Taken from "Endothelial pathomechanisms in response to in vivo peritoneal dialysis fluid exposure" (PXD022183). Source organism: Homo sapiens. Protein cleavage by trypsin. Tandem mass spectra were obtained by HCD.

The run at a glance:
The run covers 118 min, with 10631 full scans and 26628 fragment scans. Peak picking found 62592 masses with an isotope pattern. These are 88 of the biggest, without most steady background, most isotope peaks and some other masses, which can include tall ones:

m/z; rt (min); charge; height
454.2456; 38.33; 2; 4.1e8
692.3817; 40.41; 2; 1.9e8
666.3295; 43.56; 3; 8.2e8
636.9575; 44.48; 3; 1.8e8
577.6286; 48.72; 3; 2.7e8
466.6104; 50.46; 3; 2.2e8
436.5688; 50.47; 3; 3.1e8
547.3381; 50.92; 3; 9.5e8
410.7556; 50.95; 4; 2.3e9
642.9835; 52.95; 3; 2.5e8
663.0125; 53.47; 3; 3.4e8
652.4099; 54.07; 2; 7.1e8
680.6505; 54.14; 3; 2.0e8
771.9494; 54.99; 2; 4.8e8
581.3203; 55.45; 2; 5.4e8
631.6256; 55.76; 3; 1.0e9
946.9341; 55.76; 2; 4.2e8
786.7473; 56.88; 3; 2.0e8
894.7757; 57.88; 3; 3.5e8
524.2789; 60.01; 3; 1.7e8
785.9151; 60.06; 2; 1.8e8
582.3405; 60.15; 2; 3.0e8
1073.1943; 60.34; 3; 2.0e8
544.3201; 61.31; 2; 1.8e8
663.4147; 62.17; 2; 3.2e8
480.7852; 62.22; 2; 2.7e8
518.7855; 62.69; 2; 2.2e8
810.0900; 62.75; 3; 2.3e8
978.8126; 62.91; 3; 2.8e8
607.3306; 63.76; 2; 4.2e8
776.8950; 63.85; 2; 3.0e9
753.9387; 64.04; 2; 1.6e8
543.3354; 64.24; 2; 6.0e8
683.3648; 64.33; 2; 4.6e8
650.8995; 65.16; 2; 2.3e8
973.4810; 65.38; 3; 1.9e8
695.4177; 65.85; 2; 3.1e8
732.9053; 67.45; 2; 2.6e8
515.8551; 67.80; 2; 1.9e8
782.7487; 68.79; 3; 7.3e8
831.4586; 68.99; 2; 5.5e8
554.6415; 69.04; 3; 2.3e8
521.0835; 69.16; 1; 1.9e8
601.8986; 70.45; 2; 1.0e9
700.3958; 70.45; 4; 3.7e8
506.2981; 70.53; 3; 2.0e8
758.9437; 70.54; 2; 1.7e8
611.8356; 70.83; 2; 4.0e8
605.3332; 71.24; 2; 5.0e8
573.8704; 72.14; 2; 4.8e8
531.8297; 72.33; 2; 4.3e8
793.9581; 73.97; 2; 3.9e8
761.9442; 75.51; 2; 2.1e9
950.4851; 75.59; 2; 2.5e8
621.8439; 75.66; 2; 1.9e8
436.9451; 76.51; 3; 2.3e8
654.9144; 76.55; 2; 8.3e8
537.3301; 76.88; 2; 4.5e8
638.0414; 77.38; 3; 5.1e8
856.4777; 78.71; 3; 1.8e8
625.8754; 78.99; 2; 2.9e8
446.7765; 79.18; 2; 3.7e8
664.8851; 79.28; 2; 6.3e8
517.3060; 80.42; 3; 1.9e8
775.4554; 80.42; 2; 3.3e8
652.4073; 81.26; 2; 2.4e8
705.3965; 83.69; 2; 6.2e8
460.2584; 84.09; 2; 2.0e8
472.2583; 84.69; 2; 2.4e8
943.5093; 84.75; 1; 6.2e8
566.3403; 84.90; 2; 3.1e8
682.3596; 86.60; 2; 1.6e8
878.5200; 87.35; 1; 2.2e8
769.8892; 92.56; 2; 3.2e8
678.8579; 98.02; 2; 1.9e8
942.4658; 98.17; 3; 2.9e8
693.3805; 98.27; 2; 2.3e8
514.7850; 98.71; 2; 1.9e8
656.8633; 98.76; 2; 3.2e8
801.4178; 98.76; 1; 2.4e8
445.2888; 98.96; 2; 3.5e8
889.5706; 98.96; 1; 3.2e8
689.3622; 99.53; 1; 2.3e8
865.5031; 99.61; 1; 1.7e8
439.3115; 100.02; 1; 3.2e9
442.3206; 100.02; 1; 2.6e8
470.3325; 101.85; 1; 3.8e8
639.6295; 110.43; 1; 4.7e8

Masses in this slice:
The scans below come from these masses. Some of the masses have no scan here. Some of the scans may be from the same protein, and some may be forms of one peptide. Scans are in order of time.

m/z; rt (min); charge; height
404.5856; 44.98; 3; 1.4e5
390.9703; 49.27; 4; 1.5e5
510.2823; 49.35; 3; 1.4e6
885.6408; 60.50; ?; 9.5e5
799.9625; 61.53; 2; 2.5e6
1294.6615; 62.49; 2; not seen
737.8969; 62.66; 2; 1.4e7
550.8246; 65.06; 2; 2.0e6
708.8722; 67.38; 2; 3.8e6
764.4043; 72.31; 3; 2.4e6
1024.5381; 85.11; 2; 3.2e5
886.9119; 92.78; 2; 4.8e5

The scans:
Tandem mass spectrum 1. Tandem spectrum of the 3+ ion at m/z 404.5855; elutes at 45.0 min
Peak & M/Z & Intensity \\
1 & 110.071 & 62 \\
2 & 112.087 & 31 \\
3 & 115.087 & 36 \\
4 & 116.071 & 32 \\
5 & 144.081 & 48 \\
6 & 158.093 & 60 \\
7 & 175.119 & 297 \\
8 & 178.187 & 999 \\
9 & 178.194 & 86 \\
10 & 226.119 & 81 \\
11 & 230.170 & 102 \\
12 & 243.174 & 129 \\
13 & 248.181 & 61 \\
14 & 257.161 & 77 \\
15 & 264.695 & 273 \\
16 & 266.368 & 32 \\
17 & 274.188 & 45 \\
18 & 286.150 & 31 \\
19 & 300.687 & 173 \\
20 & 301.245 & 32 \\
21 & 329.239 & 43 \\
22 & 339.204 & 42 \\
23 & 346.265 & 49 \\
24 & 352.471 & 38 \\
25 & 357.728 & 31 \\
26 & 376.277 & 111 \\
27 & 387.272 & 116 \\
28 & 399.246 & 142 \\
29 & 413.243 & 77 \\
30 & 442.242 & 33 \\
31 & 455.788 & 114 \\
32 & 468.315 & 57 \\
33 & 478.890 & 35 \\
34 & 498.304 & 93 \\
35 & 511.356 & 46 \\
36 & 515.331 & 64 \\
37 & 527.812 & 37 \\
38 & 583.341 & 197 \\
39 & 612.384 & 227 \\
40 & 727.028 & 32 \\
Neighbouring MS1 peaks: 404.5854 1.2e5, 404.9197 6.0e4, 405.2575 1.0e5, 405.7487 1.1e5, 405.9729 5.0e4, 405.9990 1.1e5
ID: [+229.1629]-VRDPQLVR
Est. probability: 99%
Source protein: RAS guanyl-releasing protein 2 (RASGRP2, Q7LDG7)
Annotated peaks:
- imm R-NH3, 112.09
- y1-NH3, 158.09
- y1, 175.12
- intact tag, 230.17
- b2^2+, 243.17
- y2-NH3, 257.16
- y2, 274.19
- b3^2+, 300.69
- a1, 301.25
- b1, 329.24
- internal PQL, 339.20
- y3, 387.27
- b5^2+, 413.24
- b2-NH3, 468.32
- y4-NH3, 498.30
- y4, 515.33
- b3-NH3, 583.34
- y5, 612.38

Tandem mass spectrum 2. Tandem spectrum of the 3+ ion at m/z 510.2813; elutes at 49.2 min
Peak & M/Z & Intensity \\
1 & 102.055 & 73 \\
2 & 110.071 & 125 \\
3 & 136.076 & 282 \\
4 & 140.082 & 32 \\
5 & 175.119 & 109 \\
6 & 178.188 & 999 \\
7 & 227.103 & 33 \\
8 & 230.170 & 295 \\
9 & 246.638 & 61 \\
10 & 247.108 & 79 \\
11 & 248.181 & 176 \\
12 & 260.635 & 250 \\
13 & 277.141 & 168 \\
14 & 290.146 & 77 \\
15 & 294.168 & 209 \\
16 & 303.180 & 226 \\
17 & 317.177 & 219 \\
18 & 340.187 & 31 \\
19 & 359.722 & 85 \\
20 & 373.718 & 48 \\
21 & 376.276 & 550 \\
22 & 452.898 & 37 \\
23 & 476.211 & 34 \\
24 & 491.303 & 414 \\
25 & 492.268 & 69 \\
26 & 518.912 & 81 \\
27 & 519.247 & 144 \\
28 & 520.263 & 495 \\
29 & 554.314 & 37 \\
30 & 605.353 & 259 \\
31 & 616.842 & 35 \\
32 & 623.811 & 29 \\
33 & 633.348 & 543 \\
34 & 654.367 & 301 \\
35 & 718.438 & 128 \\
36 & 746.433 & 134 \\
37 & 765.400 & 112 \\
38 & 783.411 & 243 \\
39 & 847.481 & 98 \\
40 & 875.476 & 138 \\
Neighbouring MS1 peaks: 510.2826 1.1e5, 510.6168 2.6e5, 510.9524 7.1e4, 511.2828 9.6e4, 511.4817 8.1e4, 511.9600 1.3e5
ID: HRPELIEYDK[+229.1629]
Est. probability: 99%
Source protein: Alpha-actinin-4 (ACTN4, O43707)
Annotated peaks:
- imm E, 102.06
- imm H, 110.07
- imm Y, 136.08
- internal PE, 227.10
- intact tag, 230.17
- b4^2+, 260.64
- b2-NH3, 277.14
- b2, 294.17
- b5^2+, 317.18
- internal PEL, 340.19
- b6^2+, 373.72
- y1, 376.28
- y2, 491.30
- a4, 492.27
- b4, 520.26
- a5, 605.35
- b5, 633.35
- y3, 654.37
- a6, 718.44
- b6, 746.43
- y4-H2O, 765.40
- y4, 783.41
- a7, 847.48
- b7, 875.48

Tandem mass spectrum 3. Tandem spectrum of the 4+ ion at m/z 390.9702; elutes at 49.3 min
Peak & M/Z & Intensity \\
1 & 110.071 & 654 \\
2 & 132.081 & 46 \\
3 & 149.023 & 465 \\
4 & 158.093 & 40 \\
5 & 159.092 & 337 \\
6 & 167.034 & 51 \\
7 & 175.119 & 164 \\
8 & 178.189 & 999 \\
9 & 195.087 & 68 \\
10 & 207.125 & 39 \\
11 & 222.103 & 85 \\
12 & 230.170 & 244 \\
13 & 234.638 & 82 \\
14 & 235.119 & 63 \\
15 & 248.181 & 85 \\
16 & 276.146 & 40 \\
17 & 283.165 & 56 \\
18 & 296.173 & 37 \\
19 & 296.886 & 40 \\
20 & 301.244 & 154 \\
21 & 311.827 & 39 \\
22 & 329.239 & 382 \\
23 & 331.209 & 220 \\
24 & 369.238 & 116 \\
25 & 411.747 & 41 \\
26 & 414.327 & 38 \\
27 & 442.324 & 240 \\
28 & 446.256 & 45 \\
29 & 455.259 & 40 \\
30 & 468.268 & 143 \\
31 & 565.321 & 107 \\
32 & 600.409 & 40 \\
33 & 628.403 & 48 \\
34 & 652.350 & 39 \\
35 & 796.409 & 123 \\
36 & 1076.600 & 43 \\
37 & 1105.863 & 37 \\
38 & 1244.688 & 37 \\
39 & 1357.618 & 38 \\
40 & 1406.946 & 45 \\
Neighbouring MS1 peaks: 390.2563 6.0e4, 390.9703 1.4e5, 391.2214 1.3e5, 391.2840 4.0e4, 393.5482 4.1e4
ID: [+229.1629]-VIWHGSSPHGVR
Est. probability: 99%
Source protein: Collagen alpha-1(XV) chain (COL15A1, P39059)
Annotated peaks:
- imm H, 110.07
- y1-NH3, 158.09
- imm W, 159.09
- y1, 175.12
- internal HG, 195.09
- internal PH-CO, 207.13
- intact tag, 230.17
- y4^2+, 234.64
- internal PH, 235.12
- y5^2+, 283.17
- a1, 301.24
- y9^3+, 311.83
- b1, 329.24
- y3, 331.21
- b5^2+, 411.75
- a2, 414.33
- b2, 442.32
- b6-H2O^2+, 446.26
- b6^2+, 455.26
- y4, 468.27
- y5, 565.32
- a3, 600.41
- b3, 628.40
- y6, 652.35
- y8, 796.41

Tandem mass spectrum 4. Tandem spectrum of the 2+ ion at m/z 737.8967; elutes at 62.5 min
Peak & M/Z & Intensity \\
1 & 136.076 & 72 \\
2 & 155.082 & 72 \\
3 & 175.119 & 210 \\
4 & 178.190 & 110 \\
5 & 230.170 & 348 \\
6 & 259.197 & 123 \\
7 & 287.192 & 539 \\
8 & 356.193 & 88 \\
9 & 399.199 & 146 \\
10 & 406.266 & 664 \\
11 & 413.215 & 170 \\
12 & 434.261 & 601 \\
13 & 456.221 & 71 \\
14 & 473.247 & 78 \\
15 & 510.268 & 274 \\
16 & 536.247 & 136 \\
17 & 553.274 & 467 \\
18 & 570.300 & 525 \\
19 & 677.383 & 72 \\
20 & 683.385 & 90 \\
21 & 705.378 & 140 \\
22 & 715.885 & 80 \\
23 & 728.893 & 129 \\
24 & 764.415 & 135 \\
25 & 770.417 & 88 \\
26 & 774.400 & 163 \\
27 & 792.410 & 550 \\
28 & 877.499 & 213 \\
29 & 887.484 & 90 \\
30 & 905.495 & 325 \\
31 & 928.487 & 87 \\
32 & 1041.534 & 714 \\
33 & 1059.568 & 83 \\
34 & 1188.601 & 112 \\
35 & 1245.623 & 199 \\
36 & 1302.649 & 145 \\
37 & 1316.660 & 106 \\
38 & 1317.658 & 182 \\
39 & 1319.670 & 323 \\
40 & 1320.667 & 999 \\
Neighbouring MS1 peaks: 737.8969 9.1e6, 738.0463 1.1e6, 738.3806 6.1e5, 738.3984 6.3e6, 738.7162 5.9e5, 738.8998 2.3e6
ID: [+229.1629]-GFP[+15.9949]GTSLPGPSGR
Est. probability: 90%
Source protein: Collagen alpha-1(IV) chain (COL4A1, P02462)
Annotated peaks:
- internal PG, 155.08
- y1, 175.12
- intact tag, 230.17
- a1, 259.20
- b1, 287.19
- y4-NH3, 399.20
- a2, 406.27
- b2, 434.26
- y5-NH3, 456.22
- y5, 473.25
- y6-NH3, 553.27
- y6, 570.30
- a5, 677.38
- y7, 683.39
- b5, 705.38
- prec-H2O^2+, 728.89
- a6, 764.42
- y8, 770.42
- b6-H2O, 774.40
- b6, 792.41
- a7, 877.50
- b7-H2O, 887.48
- b7, 905.50
- y10, 928.49
- y11, 1041.53
- b9, 1059.57
- y12, 1188.60

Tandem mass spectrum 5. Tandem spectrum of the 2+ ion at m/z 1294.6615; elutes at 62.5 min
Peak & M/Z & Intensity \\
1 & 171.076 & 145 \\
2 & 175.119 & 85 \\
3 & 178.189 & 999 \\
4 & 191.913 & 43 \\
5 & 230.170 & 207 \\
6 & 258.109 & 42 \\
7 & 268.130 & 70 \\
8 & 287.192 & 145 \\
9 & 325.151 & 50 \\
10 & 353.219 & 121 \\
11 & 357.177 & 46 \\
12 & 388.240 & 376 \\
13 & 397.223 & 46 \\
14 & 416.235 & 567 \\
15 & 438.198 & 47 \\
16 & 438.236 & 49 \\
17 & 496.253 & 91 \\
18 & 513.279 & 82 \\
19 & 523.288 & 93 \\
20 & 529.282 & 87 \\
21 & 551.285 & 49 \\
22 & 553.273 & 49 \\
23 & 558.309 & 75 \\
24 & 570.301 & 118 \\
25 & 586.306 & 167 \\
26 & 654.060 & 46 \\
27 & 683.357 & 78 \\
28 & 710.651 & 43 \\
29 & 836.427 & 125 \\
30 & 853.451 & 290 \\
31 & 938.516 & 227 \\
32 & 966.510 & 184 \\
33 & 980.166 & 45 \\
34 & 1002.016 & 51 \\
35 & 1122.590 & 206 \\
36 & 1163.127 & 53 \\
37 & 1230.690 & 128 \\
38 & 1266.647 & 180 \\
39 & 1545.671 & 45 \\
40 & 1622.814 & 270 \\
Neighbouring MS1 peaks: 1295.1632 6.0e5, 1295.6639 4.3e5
ID: no peptide assigned

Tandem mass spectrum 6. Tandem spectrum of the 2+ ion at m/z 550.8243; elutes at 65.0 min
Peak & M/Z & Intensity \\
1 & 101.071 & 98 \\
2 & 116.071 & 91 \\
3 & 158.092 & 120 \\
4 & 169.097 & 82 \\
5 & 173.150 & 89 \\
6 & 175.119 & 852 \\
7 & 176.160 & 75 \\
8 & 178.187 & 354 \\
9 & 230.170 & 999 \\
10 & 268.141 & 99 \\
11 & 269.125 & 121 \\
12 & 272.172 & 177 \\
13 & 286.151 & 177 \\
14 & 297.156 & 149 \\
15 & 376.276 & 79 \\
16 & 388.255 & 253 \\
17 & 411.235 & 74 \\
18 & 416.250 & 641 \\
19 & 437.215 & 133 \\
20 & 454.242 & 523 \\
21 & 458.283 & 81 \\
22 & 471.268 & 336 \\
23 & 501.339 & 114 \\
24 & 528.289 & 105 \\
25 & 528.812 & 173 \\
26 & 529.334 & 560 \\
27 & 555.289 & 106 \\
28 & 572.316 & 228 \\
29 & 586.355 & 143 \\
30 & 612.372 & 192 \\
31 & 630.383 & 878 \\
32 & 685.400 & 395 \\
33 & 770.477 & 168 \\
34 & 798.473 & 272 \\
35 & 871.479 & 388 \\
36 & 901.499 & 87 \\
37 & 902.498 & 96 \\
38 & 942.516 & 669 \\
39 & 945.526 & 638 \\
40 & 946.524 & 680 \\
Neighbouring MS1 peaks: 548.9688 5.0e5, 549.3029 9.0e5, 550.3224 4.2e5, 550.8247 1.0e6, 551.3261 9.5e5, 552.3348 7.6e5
ID: [+229.1629]-WITPAQR
Est. probability: 99%
Source protein: Collagen alpha-1(XV) chain (COL15A1, P39059)
Annotated peaks:
- imm Q, 101.07
- y1-NH3, 158.09
- internal PA, 169.10
- y1, 175.12
- intact tag, 230.17
- y2-NH3, 286.15
- internal PAQ, 297.16
- a1, 388.26
- b1, 416.25
- y4-NH3, 454.24
- y4, 471.27
- a2, 501.34
- b2, 529.33
- y5-NH3, 555.29
- y5, 572.32
- b3-H2O, 612.37
- b3, 630.38
- y6, 685.40
- a5, 770.48
- b5, 798.47

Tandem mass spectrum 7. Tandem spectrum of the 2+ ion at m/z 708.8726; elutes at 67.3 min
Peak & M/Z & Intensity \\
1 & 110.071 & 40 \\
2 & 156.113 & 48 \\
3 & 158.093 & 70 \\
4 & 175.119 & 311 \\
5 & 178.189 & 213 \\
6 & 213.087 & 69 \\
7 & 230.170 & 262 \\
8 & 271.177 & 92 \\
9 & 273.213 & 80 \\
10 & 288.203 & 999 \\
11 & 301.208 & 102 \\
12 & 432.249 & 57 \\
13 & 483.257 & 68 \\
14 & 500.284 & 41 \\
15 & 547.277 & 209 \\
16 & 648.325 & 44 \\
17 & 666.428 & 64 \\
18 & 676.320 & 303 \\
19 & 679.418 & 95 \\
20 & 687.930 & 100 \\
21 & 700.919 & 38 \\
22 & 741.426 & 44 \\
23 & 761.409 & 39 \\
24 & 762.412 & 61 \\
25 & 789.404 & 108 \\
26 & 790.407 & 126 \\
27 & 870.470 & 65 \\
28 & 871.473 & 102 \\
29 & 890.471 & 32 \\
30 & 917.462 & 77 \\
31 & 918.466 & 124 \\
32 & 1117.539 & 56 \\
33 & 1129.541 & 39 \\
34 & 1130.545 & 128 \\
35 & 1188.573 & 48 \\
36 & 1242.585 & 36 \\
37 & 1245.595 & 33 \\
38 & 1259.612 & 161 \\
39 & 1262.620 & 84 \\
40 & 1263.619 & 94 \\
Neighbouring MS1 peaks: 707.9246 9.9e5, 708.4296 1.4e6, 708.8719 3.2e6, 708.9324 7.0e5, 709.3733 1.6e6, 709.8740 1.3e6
ID: [+229.1629]-AMDEIQPDLR
Est. probability: 99%
Source protein: Vacuolar protein sorting-associated protein 28 homolog (VPS28, Q9UK41)
Annotated peaks:
- y1-NH3, 158.09
- y1, 175.12
- internal PD, 213.09
- intact tag, 230.17
- y2-NH3, 271.18
- a1, 273.21
- y2, 288.20
- b1, 301.21
- b2, 432.25
- y4-NH3, 483.26
- y4, 500.28
- b3, 547.28
- a4, 648.33
- b4, 676.32
- y6, 741.43
- a5, 761.41
- b5, 789.40
- y7, 870.47
- b6, 917.46
- b8, 1129.54

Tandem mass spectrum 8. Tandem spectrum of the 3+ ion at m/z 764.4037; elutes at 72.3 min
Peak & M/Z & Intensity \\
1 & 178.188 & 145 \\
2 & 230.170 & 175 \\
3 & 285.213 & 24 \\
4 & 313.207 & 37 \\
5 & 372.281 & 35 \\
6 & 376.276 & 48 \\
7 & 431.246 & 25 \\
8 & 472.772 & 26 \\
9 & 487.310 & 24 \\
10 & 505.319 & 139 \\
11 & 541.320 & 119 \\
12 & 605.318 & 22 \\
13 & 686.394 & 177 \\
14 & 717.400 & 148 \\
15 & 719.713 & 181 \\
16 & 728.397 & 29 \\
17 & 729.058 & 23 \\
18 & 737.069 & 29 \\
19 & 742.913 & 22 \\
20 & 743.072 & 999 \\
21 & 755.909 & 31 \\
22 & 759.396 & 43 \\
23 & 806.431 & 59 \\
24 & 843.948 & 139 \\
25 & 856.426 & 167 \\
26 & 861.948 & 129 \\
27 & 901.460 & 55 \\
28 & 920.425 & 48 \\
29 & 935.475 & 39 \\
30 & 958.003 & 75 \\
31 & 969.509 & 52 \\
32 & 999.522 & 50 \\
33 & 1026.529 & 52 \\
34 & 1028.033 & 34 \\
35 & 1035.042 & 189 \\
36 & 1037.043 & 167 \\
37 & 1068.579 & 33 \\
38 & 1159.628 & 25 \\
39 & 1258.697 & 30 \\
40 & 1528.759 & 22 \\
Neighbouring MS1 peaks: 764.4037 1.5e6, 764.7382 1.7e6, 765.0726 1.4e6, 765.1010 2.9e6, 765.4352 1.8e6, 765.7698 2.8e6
ID: [+229.1629]-M[+15.9949]LDAEDIVNTARPDEK[+229.1629]
Est. probability: 99%
Source protein: Alpha-actinin-4 (ACTN4, O43707)
Annotated peaks:
- intact tag, 230.17
- y1, 376.28
- y6^2+, 472.77
- y2-H2O, 487.31
- y2, 505.32
- b3-CH4SO, 541.32
- b3, 605.32
- y10^2+, 686.39
- y4, 717.40
- prec-CH4SO^3+, 743.07
- y13^2+, 843.95
- b6-CH4SO, 856.43
- y14^2+, 901.46
- b6, 920.43
- y15^2+, 958.00
- b7-CH4SO, 969.51
- b8-CH4SO, 1068.58
- y8, 1159.63
- y9, 1258.70

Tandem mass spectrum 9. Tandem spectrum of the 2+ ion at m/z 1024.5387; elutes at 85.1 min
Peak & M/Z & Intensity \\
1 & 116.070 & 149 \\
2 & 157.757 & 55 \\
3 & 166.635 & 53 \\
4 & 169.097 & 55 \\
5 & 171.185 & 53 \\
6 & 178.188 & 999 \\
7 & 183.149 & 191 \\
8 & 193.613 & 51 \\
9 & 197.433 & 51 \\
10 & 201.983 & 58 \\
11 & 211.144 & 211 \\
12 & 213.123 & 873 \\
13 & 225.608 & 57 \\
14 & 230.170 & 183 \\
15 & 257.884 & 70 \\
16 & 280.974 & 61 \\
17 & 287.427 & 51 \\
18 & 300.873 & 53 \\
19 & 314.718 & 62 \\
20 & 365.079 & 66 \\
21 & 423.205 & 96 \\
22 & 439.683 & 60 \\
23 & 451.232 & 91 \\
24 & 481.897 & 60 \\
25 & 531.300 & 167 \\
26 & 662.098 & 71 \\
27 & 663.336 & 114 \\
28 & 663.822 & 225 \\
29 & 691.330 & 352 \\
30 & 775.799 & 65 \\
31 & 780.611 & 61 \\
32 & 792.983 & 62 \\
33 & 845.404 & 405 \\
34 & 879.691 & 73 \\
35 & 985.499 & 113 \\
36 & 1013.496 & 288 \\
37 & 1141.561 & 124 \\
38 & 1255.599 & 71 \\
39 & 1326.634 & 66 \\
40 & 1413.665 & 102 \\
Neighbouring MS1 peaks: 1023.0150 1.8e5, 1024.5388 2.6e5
ID: [+229.1629]-TAEC[+57.0215]PGPAQNASPLVLPP
Est. probability: 99%
Source protein: Fetuin-B (FETUB, Q9UGM5)
Annotated peaks:
- y1, 116.07
- internal PA, 169.10
- internal PL-CO, 183.15
- internal PL, 211.14
- y2, 213.12
- intact tag, 230.17
- internal PGPAQ, 451.23
- b3, 531.30
- a4, 663.34
- b4, 691.33
- b6, 845.40
- a8, 985.50
- b8, 1013.50
- b9, 1141.56
- b10, 1255.60
- b11, 1326.63
- b12, 1413.67

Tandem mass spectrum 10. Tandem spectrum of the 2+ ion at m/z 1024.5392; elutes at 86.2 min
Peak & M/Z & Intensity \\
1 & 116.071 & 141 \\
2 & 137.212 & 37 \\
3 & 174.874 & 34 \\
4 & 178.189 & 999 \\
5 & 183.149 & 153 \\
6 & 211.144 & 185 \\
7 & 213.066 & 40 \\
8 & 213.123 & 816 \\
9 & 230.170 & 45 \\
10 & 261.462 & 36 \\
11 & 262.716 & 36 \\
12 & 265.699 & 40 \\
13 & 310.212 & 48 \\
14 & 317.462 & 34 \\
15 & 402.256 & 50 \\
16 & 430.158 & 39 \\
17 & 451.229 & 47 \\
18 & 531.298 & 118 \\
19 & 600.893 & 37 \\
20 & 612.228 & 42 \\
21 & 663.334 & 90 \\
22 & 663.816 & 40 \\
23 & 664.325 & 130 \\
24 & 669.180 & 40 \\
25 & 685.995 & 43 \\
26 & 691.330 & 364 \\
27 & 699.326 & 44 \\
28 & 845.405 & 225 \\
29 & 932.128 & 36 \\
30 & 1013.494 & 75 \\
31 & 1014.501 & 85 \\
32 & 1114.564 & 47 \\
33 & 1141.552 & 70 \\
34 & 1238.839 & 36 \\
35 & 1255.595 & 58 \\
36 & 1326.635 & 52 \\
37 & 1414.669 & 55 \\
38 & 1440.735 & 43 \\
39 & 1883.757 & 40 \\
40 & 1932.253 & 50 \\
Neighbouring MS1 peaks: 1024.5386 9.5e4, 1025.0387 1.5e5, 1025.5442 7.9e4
The same precursor as scan 9. Recurring here: scan 9's b4, b6, b8, b9, b10, b11, y1 and y2.
ID: [+229.1629]-TAEC[+57.0215]PGPAQNASPLVLPP
Est. probability: 99%
Source protein: Fetuin-B (FETUB, Q9UGM5)
Annotated peaks:
- y1, 116.07
- internal PL-CO, 183.15
- internal PL, 211.14
- y2, 213.12
- intact tag, 230.17
- internal PLV, 310.21
- b2, 402.26
- internal PGPAQ, 451.23
- b3, 531.30
- a4, 663.33
- b4, 691.33
- b6, 845.41
- b8, 1013.49
- b8 iso1, 1014.50
- b9, 1141.55
- b10, 1255.60
- b11, 1326.64

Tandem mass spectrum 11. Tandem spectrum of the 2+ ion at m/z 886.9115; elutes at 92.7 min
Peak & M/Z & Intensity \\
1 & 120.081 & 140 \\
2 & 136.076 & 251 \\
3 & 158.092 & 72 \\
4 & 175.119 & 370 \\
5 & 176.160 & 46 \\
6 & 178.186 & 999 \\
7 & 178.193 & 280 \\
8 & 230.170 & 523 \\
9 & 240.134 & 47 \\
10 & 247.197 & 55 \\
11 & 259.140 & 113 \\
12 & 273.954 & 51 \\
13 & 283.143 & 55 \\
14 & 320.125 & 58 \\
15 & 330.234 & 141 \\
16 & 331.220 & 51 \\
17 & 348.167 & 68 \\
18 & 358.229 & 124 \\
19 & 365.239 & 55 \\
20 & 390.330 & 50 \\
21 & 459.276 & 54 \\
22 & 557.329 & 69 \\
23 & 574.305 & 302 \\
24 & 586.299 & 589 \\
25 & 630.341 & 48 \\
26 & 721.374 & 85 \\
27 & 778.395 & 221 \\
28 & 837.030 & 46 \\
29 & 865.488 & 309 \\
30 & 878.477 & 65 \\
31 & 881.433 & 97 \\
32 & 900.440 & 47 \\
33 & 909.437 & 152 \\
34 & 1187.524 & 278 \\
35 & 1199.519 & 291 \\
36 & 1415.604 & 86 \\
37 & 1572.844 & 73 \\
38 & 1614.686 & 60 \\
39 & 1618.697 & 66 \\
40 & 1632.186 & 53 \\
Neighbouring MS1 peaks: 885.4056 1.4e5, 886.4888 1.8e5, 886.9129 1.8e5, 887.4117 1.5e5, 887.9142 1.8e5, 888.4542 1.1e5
ID: [+229.1629]-QTDFGMYDYFTR
Est. probability: 99%
Source protein: Putative phosphatidylinositol 4-kinase alpha-like protein P2 (PI4KAP2, A4QPH2) (or a close relative)
Annotated peaks:
- imm F, 120.08
- imm Y, 136.08
- y1-NH3, 158.09
- y1, 175.12
- intact tag, 230.17
- y2-NH3, 259.14
- internal DFG, 320.13
- a1, 330.23
- b1, 358.23
- b2, 459.28
- b3, 574.31
- y4, 586.30
- b4, 721.37
- b5, 778.40
- b6, 909.44
- b8, 1187.52
- y9, 1199.52
- y11, 1415.60

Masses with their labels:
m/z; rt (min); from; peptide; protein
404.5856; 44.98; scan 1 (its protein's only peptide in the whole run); [+229.1629]-VRDPQLVR; RASGRP2 (rests on one peptide)
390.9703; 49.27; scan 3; [+229.1629]-VIWHGSSPHGVR; COL15A1
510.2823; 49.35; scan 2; HRPELIEYDK[+229.1629]; ACTN4
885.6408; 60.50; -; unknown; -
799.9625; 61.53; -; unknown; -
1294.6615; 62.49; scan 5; unknown; -
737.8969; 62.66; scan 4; [+229.1629]-GFP[+15.9949]GTSLPGPSGR; COL4A1
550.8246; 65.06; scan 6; [+229.1629]-WITPAQR; COL15A1
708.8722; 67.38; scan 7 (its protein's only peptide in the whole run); [+229.1629]-AMDEIQPDLR; VPS28 (rests on one peptide)
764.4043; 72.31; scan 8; [+229.1629]-M[+15.9949]LDAEDIVNTARPDEK[+229.1629]; ACTN4
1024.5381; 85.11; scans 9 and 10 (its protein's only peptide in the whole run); [+229.1629]-TAEC[+57.0215]PGPAQNASPLVLPP; FETUB (rests on one peptide)
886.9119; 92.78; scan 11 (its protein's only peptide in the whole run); [+229.1629]-QTDFGMYDYFTR; PI4KAP2 (or a close relative) (rests on one peptide)

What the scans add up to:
- Scans 2 and 8: 2 peptides of Alpha-actinin-4 (ACTN4, O43707). These scans cover residues 205-214 and 240-255 of its 911 residues.
- Scans 3 and 6: 2 peptides of Collagen alpha-1(XV) chain (COL15A1, P39059). These scans cover residues 546-552 and 1322-1333 of its 1388 residues.